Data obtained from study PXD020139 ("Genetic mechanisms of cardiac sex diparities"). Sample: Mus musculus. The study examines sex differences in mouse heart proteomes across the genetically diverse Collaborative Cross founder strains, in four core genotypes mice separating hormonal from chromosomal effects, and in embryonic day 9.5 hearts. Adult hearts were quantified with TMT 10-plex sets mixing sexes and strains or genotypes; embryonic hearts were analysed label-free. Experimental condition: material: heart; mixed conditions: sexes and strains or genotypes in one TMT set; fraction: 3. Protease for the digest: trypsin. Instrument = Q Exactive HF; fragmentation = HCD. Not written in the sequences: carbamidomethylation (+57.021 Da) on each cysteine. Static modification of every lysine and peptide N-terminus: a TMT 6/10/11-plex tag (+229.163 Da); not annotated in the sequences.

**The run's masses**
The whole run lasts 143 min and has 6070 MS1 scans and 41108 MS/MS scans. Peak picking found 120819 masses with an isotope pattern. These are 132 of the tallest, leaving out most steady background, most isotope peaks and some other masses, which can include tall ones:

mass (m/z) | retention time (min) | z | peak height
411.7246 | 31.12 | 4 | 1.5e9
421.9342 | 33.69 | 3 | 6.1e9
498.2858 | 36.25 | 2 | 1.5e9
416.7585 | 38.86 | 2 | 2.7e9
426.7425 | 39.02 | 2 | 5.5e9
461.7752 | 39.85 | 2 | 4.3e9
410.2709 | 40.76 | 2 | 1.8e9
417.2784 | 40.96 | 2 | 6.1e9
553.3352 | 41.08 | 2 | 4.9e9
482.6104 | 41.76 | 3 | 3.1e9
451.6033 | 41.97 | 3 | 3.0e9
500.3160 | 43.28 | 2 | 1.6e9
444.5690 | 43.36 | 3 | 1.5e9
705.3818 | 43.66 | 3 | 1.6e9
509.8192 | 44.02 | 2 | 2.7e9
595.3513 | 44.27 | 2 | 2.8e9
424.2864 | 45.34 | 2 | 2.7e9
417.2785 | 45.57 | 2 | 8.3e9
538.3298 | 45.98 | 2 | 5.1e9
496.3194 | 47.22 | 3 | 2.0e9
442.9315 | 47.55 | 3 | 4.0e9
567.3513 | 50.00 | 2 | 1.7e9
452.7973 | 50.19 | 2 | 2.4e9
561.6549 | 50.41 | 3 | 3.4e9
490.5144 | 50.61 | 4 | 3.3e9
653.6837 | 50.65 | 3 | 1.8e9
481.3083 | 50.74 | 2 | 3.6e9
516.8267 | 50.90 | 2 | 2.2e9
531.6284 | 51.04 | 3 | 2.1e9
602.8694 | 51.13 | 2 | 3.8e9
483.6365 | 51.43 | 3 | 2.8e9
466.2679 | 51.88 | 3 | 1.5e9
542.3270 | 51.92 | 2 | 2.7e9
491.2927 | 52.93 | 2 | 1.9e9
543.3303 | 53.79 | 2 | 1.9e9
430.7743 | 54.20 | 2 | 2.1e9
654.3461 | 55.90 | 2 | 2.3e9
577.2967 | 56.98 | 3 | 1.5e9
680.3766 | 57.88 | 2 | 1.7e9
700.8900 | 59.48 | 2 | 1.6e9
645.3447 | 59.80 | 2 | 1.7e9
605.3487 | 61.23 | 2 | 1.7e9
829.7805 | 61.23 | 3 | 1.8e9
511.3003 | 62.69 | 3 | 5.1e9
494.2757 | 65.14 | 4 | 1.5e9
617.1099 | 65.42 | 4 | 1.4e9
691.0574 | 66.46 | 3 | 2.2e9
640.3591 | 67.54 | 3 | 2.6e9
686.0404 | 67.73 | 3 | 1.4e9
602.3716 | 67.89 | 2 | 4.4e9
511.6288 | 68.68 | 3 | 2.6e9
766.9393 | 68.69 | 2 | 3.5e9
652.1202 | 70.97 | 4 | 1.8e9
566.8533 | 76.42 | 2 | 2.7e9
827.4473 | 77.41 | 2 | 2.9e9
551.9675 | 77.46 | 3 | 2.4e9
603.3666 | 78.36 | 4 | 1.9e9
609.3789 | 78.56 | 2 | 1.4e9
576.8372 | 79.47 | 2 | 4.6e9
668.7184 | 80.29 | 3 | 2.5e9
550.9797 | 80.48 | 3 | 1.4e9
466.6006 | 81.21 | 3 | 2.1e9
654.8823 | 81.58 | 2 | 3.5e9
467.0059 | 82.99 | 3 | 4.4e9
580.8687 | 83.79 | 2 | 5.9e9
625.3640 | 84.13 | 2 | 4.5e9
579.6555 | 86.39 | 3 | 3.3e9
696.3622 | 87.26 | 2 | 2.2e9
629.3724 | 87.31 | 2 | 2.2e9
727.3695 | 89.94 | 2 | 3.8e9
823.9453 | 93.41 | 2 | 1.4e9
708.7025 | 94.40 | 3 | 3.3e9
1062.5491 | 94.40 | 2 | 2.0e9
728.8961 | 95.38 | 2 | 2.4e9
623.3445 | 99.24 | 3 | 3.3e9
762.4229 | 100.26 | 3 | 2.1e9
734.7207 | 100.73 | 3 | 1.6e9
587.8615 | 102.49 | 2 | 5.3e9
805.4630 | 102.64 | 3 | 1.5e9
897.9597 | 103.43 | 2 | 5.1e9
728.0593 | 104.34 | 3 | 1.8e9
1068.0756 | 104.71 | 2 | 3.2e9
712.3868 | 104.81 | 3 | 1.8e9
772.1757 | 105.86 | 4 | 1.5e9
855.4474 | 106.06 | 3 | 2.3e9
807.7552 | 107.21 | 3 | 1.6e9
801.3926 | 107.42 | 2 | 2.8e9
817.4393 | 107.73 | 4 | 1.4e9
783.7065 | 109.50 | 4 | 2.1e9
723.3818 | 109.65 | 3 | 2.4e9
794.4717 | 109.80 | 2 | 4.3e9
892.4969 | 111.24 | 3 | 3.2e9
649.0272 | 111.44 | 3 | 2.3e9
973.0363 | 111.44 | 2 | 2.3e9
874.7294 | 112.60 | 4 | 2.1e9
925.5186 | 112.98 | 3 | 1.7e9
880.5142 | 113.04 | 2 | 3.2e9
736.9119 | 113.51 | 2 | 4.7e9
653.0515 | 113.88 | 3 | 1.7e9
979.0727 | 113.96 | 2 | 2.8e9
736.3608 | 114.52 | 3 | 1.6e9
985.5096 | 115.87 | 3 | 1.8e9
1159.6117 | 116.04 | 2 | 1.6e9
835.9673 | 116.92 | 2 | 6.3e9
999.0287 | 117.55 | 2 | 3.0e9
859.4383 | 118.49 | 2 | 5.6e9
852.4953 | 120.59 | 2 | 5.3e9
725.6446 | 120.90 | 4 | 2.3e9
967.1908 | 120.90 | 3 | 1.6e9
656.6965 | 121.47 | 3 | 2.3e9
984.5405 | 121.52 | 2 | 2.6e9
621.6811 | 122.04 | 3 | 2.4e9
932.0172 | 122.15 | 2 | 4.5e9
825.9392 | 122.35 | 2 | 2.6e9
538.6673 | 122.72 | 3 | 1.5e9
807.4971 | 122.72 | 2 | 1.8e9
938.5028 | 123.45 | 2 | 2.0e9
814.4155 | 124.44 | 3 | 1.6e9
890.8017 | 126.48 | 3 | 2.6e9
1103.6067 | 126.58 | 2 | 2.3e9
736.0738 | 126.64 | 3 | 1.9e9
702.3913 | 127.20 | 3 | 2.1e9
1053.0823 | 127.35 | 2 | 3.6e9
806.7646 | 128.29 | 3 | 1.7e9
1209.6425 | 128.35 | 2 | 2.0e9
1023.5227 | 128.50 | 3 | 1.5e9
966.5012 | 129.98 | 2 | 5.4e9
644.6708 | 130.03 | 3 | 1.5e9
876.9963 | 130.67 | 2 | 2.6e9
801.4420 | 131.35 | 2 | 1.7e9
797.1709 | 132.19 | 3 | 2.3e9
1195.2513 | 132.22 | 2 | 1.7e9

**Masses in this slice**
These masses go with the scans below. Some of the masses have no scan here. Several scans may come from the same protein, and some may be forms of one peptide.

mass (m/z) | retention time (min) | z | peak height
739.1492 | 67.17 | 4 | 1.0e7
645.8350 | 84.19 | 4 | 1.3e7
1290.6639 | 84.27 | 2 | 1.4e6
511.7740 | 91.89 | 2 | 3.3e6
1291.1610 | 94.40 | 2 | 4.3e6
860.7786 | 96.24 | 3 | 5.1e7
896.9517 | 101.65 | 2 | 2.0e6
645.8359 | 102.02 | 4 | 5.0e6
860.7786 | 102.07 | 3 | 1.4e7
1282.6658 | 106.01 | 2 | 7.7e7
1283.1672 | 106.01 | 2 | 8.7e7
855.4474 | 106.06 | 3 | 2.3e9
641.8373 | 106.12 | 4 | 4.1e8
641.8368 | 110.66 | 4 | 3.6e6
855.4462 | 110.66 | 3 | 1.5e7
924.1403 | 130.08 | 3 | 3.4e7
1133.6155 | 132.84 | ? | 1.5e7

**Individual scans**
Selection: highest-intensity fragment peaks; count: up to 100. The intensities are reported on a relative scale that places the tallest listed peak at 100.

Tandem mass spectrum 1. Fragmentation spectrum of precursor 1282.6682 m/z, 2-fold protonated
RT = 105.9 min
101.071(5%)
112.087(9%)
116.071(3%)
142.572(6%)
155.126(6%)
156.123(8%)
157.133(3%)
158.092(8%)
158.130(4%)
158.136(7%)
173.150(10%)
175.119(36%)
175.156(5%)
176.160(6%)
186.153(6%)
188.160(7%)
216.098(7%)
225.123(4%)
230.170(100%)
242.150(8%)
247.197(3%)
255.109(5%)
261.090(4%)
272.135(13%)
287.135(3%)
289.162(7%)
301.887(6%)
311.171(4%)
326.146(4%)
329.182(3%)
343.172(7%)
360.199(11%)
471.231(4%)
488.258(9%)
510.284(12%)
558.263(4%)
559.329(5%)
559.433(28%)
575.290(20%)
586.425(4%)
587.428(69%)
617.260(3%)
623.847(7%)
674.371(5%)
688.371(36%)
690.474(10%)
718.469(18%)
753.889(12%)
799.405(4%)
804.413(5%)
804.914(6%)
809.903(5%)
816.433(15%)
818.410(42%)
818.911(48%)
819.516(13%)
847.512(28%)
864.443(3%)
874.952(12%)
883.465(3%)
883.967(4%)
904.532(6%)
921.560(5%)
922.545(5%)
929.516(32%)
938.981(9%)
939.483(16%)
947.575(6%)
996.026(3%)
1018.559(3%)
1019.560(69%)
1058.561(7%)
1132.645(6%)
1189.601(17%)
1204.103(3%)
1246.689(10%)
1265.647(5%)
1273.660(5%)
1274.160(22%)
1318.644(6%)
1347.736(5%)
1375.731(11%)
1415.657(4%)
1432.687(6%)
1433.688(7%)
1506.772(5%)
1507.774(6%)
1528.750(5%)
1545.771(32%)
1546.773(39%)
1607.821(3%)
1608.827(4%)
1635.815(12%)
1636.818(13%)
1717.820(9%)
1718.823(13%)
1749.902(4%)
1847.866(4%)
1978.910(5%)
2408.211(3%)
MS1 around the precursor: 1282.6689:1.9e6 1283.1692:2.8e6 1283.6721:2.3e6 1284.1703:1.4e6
Potential peptides:
* KMEGDLNEMEIQLSQANR (0.99)
From: Myosin-6 (Myh6, Q02566)
Peak labels: 101.071 = imm Q | 112.087 = imm R-NH3 | 158.092 = y1-NH3 | 175.119 = y1 | 216.098 = internal SQ | 230.170 = whole tag | 242.150 = internal IQ | 261.090 = internal ME | 272.135 = y2-NH3 | 287.135 = internal SQA | 289.162 = y2 | 311.171 = internal QLS-H2O | 329.182 = internal QLS | 343.172 = y3-NH3 | 360.199 = y3 | 471.231 = y4-NH3 | 488.258 = y4 | 558.263 = y5-NH3 | 559.433 = a1 | 575.290 = y5 | 587.428 = b1 | 688.371 = y6 | 690.474 = a2 | 718.469 = b2 | 753.889 = b9++ | 799.405 = y7-NH3 | 809.903 = b10-NH3++ | 816.433 = y7 | 818.410 = b10++ | 818.911 = b10++ iso1 | 819.516 = a3 | 847.512 = b3 | 874.952 = b11++ | 904.532 = b4 | 929.516 = y8 | 938.981 = b12++ | 939.483 = b12++ iso1 | 1019.560 = b5 | 1058.561 = y9 | 1132.645 = b6 | 1189.601 = y10 | 1246.689 = b7 | 1273.660 = parent-H2O++ | 1274.160 = parent-NH3++ | 1318.644 = y11 | 1347.736 = a8 | 1375.731 = b8 | 1415.657 = y12-NH3 | 1432.687 = y12 | 1433.688 = y12 iso1 | 1506.772 = b9 | 1507.774 = b9 iso1 | 1528.750 = y13-NH3 | 1545.771 = y13 | 1546.773 = y13 iso1 | 1607.821 = a10 | 1608.827 = a10 iso1 | 1635.815 = b10 | 1636.818 = b10 iso1 | 1717.820 = y15 | 1718.823 = y15 iso1

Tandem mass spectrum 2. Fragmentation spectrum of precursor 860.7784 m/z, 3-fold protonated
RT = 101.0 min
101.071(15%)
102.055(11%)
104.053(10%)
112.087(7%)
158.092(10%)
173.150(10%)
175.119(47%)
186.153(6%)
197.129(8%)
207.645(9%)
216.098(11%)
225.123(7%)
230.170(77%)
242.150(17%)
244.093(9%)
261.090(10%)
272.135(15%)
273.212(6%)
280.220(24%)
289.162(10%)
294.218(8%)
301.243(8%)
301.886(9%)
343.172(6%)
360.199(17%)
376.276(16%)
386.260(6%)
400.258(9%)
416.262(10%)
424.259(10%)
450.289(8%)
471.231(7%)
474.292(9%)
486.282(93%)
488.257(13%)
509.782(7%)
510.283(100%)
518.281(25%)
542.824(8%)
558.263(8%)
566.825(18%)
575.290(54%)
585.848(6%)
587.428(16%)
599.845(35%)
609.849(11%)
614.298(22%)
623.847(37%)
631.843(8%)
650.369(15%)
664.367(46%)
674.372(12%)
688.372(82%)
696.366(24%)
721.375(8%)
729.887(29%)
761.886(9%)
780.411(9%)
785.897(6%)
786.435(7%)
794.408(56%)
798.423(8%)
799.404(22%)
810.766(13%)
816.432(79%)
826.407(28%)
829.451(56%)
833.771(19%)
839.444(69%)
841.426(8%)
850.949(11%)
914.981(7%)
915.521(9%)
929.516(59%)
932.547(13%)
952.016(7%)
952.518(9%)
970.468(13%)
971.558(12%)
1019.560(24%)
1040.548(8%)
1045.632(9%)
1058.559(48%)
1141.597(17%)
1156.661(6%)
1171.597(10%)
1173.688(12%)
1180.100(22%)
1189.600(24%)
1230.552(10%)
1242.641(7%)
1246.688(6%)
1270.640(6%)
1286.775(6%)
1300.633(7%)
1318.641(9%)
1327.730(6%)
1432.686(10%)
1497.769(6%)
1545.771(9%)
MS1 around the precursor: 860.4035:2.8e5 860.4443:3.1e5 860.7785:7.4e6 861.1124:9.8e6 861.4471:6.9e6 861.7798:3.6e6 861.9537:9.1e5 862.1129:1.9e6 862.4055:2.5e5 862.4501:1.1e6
Relative to scan 1, the neutral mass is about 15.99 Da heavier. Shared peaks include that scan's y6, y7, y8, y9, y10, y11, y12 and y13. Moved by the same mass, divided by the ion's charge: scan 1's b9++ to 761.886, b10++ to 826.407.
Potential peptides:
* KM[Oxidation]EGDLNEMEIQLSQANR (0.85)
* KMEGDLNEM[Oxidation]EIQLSQANR (0.15)
Too few site-determining ions to place the modification firmly.
From: Myosin-6 (Myh6, Q02566)
Peak labels (top candidate): 101.071 = imm Q | 102.055 = imm E | 104.053 = imm M | 112.087 = imm R-NH3 | 158.092 = y1-NH3 | 175.119 = y1 | 230.170 = whole tag | 272.135 = y2-NH3 | 289.162 = y2 | 294.218 = b1++ | 343.172 = y3-NH3 | 360.199 = y3 | 471.231 = y4-NH3 | 488.257 = y4 | 518.281 = b5++ | 558.263 = y5-NH3 | 575.290 = y5 | 587.428 = b1 | 631.843 = b7++ | 688.372 = y6 | 696.366 = b8++ | 761.886 = b9++ | 798.423 = y7-H2O | 799.404 = y7-NH3 | 816.432 = y7 | 826.407 = b10++ | 839.444 = parent-CH4SO+++ | 929.516 = y8 | 971.558 = b5-CH4SO | 1040.548 = y9-H2O | 1058.559 = y9 | 1171.597 = y10-H2O | 1189.600 = y10 | 1300.633 = y11-H2O | 1318.641 = y11 | 1327.730 = b8-CH4SO | 1432.686 = y12 | 1545.771 = y13

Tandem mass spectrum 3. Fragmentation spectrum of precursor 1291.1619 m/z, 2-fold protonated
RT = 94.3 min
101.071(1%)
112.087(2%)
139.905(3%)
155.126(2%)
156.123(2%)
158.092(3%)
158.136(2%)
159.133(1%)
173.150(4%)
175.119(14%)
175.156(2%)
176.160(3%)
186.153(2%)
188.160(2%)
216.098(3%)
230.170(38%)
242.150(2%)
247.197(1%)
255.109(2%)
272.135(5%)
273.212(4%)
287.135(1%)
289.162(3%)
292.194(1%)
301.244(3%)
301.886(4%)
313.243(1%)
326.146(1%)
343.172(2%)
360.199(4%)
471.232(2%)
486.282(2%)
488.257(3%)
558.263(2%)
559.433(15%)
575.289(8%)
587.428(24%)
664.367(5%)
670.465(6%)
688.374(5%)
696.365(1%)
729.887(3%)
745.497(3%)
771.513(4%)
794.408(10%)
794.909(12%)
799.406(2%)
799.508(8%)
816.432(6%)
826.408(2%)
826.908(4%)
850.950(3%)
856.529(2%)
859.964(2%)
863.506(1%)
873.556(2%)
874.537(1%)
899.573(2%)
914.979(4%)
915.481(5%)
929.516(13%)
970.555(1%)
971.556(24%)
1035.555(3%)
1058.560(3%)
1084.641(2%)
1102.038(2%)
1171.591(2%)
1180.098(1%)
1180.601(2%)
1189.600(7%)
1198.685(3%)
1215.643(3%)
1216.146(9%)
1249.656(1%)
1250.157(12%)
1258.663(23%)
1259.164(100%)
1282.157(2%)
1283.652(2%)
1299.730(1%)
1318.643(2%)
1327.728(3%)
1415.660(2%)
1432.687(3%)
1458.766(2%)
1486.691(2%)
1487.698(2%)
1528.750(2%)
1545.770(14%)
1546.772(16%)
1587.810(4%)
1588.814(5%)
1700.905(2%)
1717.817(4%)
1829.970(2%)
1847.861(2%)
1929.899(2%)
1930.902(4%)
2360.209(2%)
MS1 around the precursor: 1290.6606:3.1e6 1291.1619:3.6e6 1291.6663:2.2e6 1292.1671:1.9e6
Potential peptides:
* KM[Oxidation]EGDLNEMEIQLSQANR isolated at M+1 (0.99)
From: Myosin-6 (Myh6, Q02566)
Peak labels: 101.071 = imm Q | 112.087 = imm R-NH3 | 158.092 = y1-NH3 | 175.119 = y1 | 230.170 = whole tag | 272.135 = y2-NH3 | 287.135 = internal SQA | 289.162 = y2 | 343.172 = y3-NH3 | 360.199 = y3 | 471.232 = y4-NH3 | 488.257 = y4 | 558.263 = y5-NH3 | 559.433 = a1 | 575.289 = y5 | 587.428 = b1 | 670.465 = b2-CH4SO | 688.374 = y6 | 799.406 = y7-NH3 | 799.508 = b3-CH4SO | 816.432 = y7 | 826.408 = b10++ | 826.908 = b10++ iso1 | 856.529 = b4-CH4SO | 863.506 = b3 | 929.516 = y8 | 971.556 = b5-CH4SO | 1035.555 = b5 | 1058.560 = y9 | 1084.641 = b6-CH4SO | 1171.591 = y10-H2O | 1189.600 = y10 | 1198.685 = b7-CH4SO | 1258.663 = parent-CH4SO++ | 1259.164 = parent-CH4SO++ iso1 | 1282.157 = parent-NH3++ | 1318.643 = y11 | 1327.728 = b8-CH4SO | 1415.660 = y12-NH3 | 1432.687 = y12 | 1458.766 = b9-CH4SO | 1528.750 = y13-NH3 | 1545.770 = y13 | 1546.772 = y13 iso1 | 1587.810 = b10-CH4SO | 1588.814 = b10-CH4SO iso1 | 1717.817 = y15 | 1929.899 = y17-CH4SO | 1930.902 = y17-CH4SO iso1

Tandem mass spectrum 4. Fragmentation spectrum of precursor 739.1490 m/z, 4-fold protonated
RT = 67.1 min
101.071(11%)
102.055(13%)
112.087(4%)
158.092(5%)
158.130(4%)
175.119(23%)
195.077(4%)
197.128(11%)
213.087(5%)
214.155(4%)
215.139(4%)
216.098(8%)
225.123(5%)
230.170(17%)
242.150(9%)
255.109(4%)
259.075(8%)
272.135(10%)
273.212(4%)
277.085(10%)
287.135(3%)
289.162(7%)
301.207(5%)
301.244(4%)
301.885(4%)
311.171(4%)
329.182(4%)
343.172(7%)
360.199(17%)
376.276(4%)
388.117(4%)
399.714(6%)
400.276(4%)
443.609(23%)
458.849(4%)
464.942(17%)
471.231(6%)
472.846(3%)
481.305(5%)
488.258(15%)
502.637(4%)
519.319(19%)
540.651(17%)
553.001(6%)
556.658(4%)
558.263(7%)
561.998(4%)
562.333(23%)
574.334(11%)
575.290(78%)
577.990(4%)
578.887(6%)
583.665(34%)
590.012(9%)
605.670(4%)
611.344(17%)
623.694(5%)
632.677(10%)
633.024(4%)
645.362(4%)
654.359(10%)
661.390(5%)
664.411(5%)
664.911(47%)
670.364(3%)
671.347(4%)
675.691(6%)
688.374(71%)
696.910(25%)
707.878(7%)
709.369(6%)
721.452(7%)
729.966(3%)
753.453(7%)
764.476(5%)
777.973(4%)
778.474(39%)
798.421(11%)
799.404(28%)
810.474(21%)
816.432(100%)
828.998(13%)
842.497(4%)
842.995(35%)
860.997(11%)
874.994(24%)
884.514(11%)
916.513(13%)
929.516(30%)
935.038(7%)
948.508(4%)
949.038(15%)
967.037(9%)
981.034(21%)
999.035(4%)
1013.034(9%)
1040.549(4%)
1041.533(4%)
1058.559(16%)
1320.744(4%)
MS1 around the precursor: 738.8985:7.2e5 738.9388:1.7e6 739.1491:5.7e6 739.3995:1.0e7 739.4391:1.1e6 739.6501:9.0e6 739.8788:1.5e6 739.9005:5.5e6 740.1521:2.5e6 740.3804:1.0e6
Compared with scan 2, the neutral mass is about 373.25 Da heavier. The peaks in common include scan 2's y2, y3, y4, y5, y6, y7, y8 and y9. Shifted by that mass, divided by the ion's charge: scan 2's b9++ to 948.508 (b10++ here), b10++ to 1013.034 (b11++ here).
Potential peptides:
* KKM[Oxidation]EGDLNEM[Oxidation]EIQLSQANR (0.99)
From: Myosin-6 (Myh6, Q02566)
Peak labels: 101.071 = imm Q | 102.055 = imm E | 112.087 = imm R-NH3 | 158.092 = y1-NH3 | 175.119 = y1 | 214.155 = internal IQ-CO | 216.098 = internal SQ | 230.170 = whole tag | 242.150 = internal IQ | 259.075 = internal M[Oxidation]E-H2O | 272.135 = y2-NH3 | 277.085 = internal M[Oxidation]E | 287.135 = internal SQA | 289.162 = y2 | 311.171 = internal QLS-H2O | 329.182 = internal QLS | 343.172 = y3-NH3 | 360.199 = y3 | 399.714 = y7-H2O++ | 464.942 = b6+++ | 471.231 = y4-NH3 | 472.846 = b2++ | 488.258 = y4 | 502.637 = b7+++ | 540.651 = b8+++ | 558.263 = y5-NH3 | 575.290 = y5 | 583.665 = b9+++ | 632.677 = b10+++ | 670.364 = y6-H2O | 671.347 = y6-NH3 | 675.691 = b11+++ | 688.374 = y6 | 696.910 = b6++ | 753.453 = b7++ | 798.421 = y7-H2O | 799.404 = y7-NH3 | 810.474 = b8++ | 816.432 = y7 | 874.994 = b9++ | 929.516 = y8 | 948.508 = b10++ | 1013.034 = b11++ | 1040.549 = y9-H2O | 1041.533 = y9-NH3 | 1058.559 = y9

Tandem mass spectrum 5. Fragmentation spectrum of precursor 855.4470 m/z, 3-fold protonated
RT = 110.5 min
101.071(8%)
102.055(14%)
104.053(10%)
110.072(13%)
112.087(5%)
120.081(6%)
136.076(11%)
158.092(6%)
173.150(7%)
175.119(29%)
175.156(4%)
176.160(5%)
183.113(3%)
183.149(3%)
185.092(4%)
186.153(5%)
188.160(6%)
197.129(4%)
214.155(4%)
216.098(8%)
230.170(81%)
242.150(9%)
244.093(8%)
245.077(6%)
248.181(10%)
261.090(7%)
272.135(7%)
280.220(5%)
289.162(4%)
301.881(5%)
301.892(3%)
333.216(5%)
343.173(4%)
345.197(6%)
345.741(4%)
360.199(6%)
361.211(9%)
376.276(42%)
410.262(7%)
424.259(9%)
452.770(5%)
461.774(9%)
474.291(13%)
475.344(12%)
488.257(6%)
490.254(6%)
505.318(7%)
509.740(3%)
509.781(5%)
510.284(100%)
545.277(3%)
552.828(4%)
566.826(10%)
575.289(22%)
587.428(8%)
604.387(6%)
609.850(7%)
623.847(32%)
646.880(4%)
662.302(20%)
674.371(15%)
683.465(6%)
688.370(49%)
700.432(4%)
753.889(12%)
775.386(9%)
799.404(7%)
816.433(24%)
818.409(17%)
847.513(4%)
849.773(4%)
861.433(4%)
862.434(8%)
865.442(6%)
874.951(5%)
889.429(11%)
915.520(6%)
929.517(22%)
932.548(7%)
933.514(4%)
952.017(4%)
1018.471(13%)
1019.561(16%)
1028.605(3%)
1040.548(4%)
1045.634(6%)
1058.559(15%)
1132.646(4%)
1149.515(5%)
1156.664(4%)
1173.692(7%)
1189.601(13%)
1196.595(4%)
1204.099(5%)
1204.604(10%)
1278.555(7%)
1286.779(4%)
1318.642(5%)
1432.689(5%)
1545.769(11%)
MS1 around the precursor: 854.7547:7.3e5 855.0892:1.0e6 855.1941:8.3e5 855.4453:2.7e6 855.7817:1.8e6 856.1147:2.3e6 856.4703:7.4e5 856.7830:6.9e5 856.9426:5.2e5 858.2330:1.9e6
The same neutral mass as scan 1, at another charge, but 5 min later. The peaks in common include scan 1's y6, y7, y8, y9, y10, y11, y12 and y13.
Potential peptides:
* KMEGDLNEMEIQLSQANR (0.99)
From: Myosin-6 (Myh6, Q02566)
Peak labels: 101.071 = imm Q | 102.055 = imm E | 104.053 = imm M | 112.087 = imm R-NH3 | 158.092 = y1-NH3 | 175.119 = y1 | 214.155 = internal IQ-CO | 216.098 = internal SQ | 230.170 = whole tag | 242.150 = internal IQ | 244.093 = internal NE | 261.090 = internal ME | 272.135 = y2-NH3 | 289.162 = y2 | 343.173 = y3-NH3 | 360.199 = y3 | 424.259 = b3++ | 452.770 = b4++ | 488.257 = y4 | 510.284 = b5++ | 566.826 = b6++ | 575.289 = y5 | 587.428 = b1 | 623.847 = b7++ | 688.370 = y6 | 753.889 = b9++ | 799.404 = y7-NH3 | 816.433 = y7 | 818.409 = b10++ | 847.513 = b3 | 849.773 = parent-NH3+++ | 874.951 = b11++ | 929.517 = y8 | 1019.561 = b5 | 1040.548 = y9-H2O | 1058.559 = y9 | 1132.646 = b6 | 1189.601 = y10 | 1318.642 = y11 | 1432.689 = y12 | 1545.769 = y13

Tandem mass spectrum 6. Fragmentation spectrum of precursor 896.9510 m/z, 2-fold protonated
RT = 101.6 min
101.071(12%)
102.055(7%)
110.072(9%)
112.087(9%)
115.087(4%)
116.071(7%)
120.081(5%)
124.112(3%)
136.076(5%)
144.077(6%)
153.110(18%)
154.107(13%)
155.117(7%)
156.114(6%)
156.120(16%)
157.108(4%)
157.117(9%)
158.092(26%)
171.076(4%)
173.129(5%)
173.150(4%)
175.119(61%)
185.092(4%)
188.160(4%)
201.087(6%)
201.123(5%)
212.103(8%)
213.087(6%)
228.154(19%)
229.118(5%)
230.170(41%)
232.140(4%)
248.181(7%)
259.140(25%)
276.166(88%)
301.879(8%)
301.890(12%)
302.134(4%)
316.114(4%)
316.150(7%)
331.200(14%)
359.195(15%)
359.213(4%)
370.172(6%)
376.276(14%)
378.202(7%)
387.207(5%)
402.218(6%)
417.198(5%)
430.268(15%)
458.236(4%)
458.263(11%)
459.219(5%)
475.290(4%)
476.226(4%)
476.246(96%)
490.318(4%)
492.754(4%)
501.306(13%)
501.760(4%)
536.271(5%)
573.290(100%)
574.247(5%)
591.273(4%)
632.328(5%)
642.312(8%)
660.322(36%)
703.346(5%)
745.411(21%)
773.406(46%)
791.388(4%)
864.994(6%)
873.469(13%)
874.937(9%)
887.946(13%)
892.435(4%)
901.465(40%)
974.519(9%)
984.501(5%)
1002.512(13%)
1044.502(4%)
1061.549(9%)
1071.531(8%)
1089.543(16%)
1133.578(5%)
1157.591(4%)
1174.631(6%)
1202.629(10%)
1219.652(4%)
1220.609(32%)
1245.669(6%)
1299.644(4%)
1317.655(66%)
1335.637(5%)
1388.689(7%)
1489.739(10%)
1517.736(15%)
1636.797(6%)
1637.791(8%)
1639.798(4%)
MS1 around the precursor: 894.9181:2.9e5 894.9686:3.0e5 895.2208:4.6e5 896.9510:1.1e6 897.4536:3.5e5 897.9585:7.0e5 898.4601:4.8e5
Potential peptides: no confident match

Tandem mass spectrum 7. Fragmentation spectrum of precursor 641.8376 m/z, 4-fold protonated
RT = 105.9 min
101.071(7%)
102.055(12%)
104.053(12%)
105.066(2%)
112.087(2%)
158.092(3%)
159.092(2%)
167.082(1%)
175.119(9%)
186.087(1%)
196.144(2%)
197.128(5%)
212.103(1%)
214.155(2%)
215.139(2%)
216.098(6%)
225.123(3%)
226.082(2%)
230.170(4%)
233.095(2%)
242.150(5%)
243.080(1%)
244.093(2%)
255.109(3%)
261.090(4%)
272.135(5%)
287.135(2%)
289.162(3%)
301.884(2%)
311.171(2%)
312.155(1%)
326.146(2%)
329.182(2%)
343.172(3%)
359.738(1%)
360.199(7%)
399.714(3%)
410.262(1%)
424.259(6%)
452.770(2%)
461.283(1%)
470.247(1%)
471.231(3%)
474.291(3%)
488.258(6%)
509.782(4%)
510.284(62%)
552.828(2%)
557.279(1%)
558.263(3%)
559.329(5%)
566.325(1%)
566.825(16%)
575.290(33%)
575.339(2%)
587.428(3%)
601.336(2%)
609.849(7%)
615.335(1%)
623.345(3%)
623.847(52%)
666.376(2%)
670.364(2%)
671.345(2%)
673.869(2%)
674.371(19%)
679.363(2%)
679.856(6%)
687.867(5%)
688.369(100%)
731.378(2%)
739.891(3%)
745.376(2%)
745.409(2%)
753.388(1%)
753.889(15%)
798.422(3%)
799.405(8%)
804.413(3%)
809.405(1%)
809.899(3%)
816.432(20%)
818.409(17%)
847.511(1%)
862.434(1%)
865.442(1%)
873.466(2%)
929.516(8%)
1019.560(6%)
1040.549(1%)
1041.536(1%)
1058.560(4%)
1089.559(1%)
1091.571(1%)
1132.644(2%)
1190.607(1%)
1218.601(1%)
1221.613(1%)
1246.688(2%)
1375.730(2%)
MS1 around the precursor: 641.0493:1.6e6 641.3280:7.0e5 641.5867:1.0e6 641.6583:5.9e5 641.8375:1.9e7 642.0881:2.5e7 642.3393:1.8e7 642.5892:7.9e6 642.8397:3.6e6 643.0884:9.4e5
Same neutral mass as scan 1, in a different charge state and at about the same time. Shared peaks include that scan's y2, y3, y4, y5, y6, y7, y8 and y9.
Potential peptides:
* KMEGDLNEMEIQLSQANR (0.99)
From: Myosin-6 (Myh6, Q02566)
Peak labels: 101.071 = imm Q | 102.055 = imm E | 104.053 = imm M | 112.087 = imm R-NH3 | 158.092 = y1-NH3 | 175.119 = y1 | 186.087 = internal AN | 214.155 = internal IQ-CO | 216.098 = internal SQ | 226.082 = internal NE-H2O | 230.170 = whole tag | 233.095 = internal ME-CO | 242.150 = internal IQ | 243.080 = internal ME-H2O | 244.093 = internal NE | 261.090 = internal ME | 272.135 = y2-NH3 | 287.135 = internal SQA | 289.162 = y2 | 311.171 = internal QLS-H2O | 329.182 = internal QLS | 343.172 = y3-NH3 | 359.738 = b2++ | 360.199 = y3 | 399.714 = y7-H2O++ | 424.259 = b3++ | 452.770 = b4++ | 470.247 = y4-H2O | 471.231 = y4-NH3 | 488.258 = y4 | 510.284 = b5++ | 557.279 = y5-H2O | 558.263 = y5-NH3 | 566.825 = b6++ | 575.290 = y5 | 587.428 = b1 | 615.335 = b7-NH3++ | 623.847 = b7++ | 670.364 = y6-H2O | 671.345 = y6-NH3 | 679.363 = b8-H2O++ | 679.856 = b8-NH3++ | 688.369 = y6 | 745.376 = b9-NH3++ | 753.889 = b9++ | 798.422 = y7-H2O | 799.405 = y7-NH3 | 809.405 = b10-H2O++ | 809.899 = b10-NH3++ | 816.432 = y7 | 818.409 = b10++ | 847.511 = b3 | 929.516 = y8 | 1019.560 = b5 | 1040.549 = y9-H2O | 1041.536 = y9-NH3 | 1058.560 = y9 | 1132.644 = b6 | 1246.688 = b7 | 1375.730 = b8

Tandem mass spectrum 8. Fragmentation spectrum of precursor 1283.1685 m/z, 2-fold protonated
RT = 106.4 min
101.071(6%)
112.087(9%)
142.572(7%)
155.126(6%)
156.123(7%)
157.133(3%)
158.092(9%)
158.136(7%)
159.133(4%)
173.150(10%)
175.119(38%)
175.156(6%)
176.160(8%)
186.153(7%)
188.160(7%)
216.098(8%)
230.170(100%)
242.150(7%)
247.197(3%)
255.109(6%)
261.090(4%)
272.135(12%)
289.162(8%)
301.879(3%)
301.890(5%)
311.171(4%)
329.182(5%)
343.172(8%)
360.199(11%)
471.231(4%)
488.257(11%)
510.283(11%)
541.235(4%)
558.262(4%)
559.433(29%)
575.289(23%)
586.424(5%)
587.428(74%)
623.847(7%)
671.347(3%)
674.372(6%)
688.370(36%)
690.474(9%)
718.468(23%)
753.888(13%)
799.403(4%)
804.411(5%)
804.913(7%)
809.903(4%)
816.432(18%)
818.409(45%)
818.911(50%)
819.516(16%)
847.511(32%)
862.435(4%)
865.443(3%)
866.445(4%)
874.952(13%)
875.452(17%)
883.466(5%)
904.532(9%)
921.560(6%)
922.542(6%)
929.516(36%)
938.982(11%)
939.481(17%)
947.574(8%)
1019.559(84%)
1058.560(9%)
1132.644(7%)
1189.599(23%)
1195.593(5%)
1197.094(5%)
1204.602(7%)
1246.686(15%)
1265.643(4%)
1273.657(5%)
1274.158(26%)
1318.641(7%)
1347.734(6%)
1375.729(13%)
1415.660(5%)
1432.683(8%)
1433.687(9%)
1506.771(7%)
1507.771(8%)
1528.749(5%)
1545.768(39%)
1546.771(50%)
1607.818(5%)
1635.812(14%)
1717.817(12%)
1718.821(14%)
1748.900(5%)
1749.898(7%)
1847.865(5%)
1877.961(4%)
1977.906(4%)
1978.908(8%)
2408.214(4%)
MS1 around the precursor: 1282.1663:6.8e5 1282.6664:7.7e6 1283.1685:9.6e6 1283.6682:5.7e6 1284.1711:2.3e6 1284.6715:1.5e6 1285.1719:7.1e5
Potential peptides:
* KMEGDLNEMEIQLSQANR isolated at M+1 (0.99)
From: Myosin-6 (Myh6, Q02566)
Peak labels: 101.071 = imm Q | 112.087 = imm R-NH3 | 158.092 = y1-NH3 | 175.119 = y1 | 216.098 = internal SQ | 230.170 = whole tag | 242.150 = internal IQ | 261.090 = internal ME | 272.135 = y2-NH3 | 289.162 = y2 | 311.171 = internal QLS-H2O | 329.182 = internal QLS | 343.172 = y3-NH3 | 360.199 = y3 | 471.231 = y4-NH3 | 488.257 = y4 | 558.262 = y5-NH3 | 559.433 = a1 | 575.289 = y5 | 587.428 = b1 | 671.347 = y6-NH3 | 688.370 = y6 | 690.474 = a2 | 718.468 = b2 | 753.888 = b9++ | 799.403 = y7-NH3 | 809.903 = b10-NH3++ | 816.432 = y7 | 818.409 = b10++ | 818.911 = b10++ iso1 | 819.516 = a3 | 847.511 = b3 | 866.445 = b11-NH3++ | 874.952 = b11++ | 875.452 = b11++ iso1 | 904.532 = b4 | 929.516 = y8 | 938.982 = b12++ | 939.481 = b12++ iso1 | 1019.559 = b5 | 1058.560 = y9 | 1132.644 = b6 | 1189.599 = y10 | 1246.686 = b7 | 1273.657 = parent-H2O++ | 1274.158 = parent-NH3++ | 1318.641 = y11 | 1347.734 = a8 | 1375.729 = b8 | 1415.660 = y12-NH3 | 1432.683 = y12 | 1433.687 = y12 iso1 | 1506.771 = b9 | 1507.771 = b9 iso1 | 1528.749 = y13-NH3 | 1545.768 = y13 | 1546.771 = y13 iso1 | 1607.818 = a10 | 1635.812 = b10 | 1717.817 = y15 | 1718.821 = y15 iso1 | 1748.900 = b11 | 1749.898 = b11 iso1 | 1977.906 = y17 | 1978.908 = y17 iso1

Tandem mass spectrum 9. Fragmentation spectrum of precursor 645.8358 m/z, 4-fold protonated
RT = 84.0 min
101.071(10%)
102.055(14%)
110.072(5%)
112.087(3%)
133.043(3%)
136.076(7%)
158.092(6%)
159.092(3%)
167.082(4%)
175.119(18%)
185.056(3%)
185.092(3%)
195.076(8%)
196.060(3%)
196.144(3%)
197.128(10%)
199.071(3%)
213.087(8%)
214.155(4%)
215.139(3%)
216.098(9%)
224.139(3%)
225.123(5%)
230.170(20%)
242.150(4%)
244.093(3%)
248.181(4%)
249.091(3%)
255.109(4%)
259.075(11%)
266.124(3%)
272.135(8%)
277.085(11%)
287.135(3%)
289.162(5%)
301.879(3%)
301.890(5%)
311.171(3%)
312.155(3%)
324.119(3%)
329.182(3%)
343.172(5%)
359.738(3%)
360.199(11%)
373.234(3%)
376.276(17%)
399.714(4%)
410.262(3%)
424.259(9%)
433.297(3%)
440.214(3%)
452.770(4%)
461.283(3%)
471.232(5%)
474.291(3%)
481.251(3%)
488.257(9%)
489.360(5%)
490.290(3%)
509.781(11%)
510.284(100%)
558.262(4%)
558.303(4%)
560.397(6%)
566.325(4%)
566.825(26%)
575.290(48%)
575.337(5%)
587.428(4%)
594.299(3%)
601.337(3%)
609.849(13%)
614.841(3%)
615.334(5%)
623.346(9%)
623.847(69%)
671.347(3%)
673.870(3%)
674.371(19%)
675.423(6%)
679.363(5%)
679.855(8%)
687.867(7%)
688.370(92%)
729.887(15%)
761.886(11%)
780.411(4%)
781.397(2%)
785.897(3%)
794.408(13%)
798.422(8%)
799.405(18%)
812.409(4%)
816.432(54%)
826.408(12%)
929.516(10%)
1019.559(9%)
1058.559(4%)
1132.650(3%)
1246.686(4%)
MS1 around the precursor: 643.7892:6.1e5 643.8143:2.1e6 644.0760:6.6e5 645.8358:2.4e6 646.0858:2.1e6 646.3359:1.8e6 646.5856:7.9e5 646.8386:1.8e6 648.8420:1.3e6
Same neutral mass as scan 2, at another charge, but 17 min earlier. A modification may sit on another residue here, which would move the fragments between the two sites. Shared peaks include that scan's y2, y3, y4, y5, y6, y7, y8 and y9.
Potential peptides:
* KMEGDLNEM[Oxidation]EIQLSQANR (0.99)
From: Myosin-6 (Myh6, Q02566)
Peak labels: 101.071 = imm Q | 102.055 = imm E | 112.087 = imm R-NH3 | 158.092 = y1-NH3 | 175.119 = y1 | 214.155 = internal IQ-CO | 216.098 = internal SQ | 230.170 = whole tag | 242.150 = internal IQ | 244.093 = internal NE | 249.091 = internal EM[Oxidation]-CO | 259.075 = internal EM[Oxidation]-H2O | 272.135 = y2-NH3 | 277.085 = internal EM[Oxidation] | 287.135 = internal SQA | 289.162 = y2 | 311.171 = internal QLS-H2O | 329.182 = internal QLS | 343.172 = y3-NH3 | 359.738 = b2++ | 360.199 = y3 | 399.714 = y7-H2O++ | 424.259 = b3++ | 452.770 = b4++ | 471.232 = y4-NH3 | 488.257 = y4 | 510.284 = b5++ | 558.262 = y5-NH3 | 566.825 = b6++ | 575.290 = y5 | 587.428 = b1 | 594.299 = y10-H2O++ | 614.841 = b7-H2O++ | 615.334 = b7-NH3++ | 623.847 = b7++ | 671.347 = y6-NH3 | 679.363 = b8-H2O++ | 679.855 = b8-NH3++ | 688.370 = y6 | 761.886 = b9++ | 798.422 = y7-H2O | 799.405 = y7-NH3 | 816.432 = y7 | 826.408 = b10++ | 929.516 = y8 | 1019.559 = b5 | 1058.559 = y9 | 1132.650 = b6 | 1246.686 = b7

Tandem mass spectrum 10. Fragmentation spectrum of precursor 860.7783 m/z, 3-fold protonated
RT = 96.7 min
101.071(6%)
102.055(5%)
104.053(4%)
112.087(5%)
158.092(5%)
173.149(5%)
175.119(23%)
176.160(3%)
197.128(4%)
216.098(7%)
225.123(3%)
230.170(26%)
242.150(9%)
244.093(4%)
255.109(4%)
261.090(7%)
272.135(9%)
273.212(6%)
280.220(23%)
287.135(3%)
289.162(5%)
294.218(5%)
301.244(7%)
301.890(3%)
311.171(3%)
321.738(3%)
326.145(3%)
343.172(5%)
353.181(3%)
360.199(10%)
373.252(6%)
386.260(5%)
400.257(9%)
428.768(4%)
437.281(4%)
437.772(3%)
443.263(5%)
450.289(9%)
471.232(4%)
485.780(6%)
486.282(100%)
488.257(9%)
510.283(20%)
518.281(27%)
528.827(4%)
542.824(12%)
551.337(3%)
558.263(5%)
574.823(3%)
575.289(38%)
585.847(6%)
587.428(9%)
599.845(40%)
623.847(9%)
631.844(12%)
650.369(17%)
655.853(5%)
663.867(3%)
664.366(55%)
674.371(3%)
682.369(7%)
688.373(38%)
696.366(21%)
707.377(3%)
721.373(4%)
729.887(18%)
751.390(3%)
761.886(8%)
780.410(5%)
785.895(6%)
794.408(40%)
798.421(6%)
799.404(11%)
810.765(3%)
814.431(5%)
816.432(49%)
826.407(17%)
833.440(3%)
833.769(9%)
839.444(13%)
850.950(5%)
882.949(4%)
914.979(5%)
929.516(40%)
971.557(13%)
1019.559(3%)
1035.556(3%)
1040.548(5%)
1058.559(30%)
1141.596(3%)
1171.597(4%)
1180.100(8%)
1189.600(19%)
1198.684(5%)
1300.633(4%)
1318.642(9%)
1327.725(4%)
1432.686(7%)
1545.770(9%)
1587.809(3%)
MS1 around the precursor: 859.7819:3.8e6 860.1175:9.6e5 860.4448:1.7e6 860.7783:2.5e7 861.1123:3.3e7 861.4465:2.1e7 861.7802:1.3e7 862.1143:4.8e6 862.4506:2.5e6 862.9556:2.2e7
Same precursor as scan 2, but 4 min earlier. Recurring here: scan 2's y6, y7, y8, y9, y10, y11, y12 and y13.
Potential peptides:
* KM[Oxidation]EGDLNEMEIQLSQANR (0.99)
From: Myosin-6 (Myh6, Q02566)
Peak labels: 101.071 = imm Q | 102.055 = imm E | 104.053 = imm M | 112.087 = imm R-NH3 | 158.092 = y1-NH3 | 175.119 = y1 | 216.098 = internal SQ | 230.170 = whole tag | 242.150 = internal IQ | 244.093 = internal NE | 261.090 = internal EM | 272.135 = y2-NH3 | 287.135 = internal SQA | 289.162 = y2 | 294.218 = b1++ | 343.172 = y3-NH3 | 360.199 = y3 | 471.232 = y4-NH3 | 488.257 = y4 | 518.281 = b5++ | 558.263 = y5-NH3 | 574.823 = b6++ | 575.289 = y5 | 587.428 = b1 | 631.844 = b7++ | 688.373 = y6 | 696.366 = b8++ | 761.886 = b9++ | 798.421 = y7-H2O | 799.404 = y7-NH3 | 816.432 = y7 | 826.407 = b10++ | 839.444 = parent-CH4SO+++ | 882.949 = b11++ | 929.516 = y8 | 971.557 = b5-CH4SO | 1035.556 = b5 | 1040.548 = y9-H2O | 1058.559 = y9 | 1171.597 = y10-H2O | 1189.600 = y10 | 1198.684 = b7-CH4SO | 1300.633 = y11-H2O | 1318.642 = y11 | 1327.725 = b8-CH4SO | 1432.686 = y12 | 1545.770 = y13 | 1587.809 = b10-CH4SO

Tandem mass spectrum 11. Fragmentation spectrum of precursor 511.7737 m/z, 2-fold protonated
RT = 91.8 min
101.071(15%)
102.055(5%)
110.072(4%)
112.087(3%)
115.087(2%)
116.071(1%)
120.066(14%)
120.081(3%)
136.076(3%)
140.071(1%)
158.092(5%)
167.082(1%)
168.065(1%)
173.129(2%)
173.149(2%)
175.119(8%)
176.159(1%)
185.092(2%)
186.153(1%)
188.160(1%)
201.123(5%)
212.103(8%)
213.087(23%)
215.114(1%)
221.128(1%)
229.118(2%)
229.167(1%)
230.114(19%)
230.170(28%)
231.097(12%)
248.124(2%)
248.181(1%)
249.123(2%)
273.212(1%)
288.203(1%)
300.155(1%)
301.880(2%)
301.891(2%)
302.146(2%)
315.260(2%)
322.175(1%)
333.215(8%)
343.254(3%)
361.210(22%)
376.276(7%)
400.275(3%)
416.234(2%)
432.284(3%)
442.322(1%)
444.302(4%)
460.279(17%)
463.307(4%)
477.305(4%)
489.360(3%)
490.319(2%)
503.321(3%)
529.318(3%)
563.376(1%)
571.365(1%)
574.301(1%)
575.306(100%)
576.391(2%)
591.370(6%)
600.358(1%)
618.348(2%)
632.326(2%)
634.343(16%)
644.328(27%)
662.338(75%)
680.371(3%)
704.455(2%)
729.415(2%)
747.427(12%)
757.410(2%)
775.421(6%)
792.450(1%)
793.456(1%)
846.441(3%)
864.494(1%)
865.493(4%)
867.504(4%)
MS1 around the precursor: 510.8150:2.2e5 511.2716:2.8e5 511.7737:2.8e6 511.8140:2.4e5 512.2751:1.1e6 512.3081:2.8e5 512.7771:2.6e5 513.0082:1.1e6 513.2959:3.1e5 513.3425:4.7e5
Potential peptides:
* MVDSLQT (0.95)
From: Myosin-6 (Myh6, Q02566) (or a close relative)
Peak labels: 101.071 = imm Q | 102.055 = y1-H2O | 120.066 = y1 | 173.129 = internal SL-CO | 201.123 = internal SL | 230.114 = y2-H2O | 230.170 = whole tag | 231.097 = y2-NH3 | 248.124 = y2 | 333.215 = a1 | 361.210 = b1 | 432.284 = a2 | 460.279 = b2 | 575.306 = b3 | 634.343 = a4 | 644.328 = b4-H2O | 662.338 = b4 | 747.427 = a5 | 757.410 = b5-H2O | 775.421 = b5

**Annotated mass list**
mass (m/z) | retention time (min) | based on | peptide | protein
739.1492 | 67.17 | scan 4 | KKM[Oxidation]EGDLNEM[Oxidation]EIQLSQANR | Myh6
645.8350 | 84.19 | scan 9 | KMEGDLNEM[Oxidation]EIQLSQANR | Myh6
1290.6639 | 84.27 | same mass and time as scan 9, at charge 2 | KMEGDLNEM[Oxidation]EIQLSQANR | Myh6
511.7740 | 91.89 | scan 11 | MVDSLQT | Myh6 (or a close relative)
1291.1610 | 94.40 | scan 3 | KM[Oxidation]EGDLNEMEIQLSQANR isolated at M+1 | Myh6
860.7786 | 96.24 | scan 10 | KM[Oxidation]EGDLNEMEIQLSQANR | Myh6
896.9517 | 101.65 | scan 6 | not assigned | -
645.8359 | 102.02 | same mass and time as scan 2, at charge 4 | KM[Oxidation]EGDLNEMEIQLSQANR (site uncertain) | Myh6
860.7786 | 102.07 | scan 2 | KM[Oxidation]EGDLNEMEIQLSQANR (site uncertain) | Myh6
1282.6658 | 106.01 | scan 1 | KMEGDLNEMEIQLSQANR | Myh6
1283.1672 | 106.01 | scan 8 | KMEGDLNEMEIQLSQANR isolated at M+1 | Myh6
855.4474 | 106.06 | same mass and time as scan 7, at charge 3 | KMEGDLNEMEIQLSQANR | Myh6
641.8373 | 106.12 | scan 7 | KMEGDLNEMEIQLSQANR | Myh6
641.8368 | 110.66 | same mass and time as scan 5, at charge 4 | KMEGDLNEMEIQLSQANR | Myh6
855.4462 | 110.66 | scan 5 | KMEGDLNEMEIQLSQANR | Myh6
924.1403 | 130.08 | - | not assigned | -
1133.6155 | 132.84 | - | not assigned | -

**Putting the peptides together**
- Scans 1, 2, 3, 4, 5, 7, 8, 9, 10 and 11: 3 peptides of Myosin-6 (Myh6, Q02566). These scans cover residues 1595-1601 and 1618-1636 of its 1938 residues. 1 of the peptides could also come from a close relative.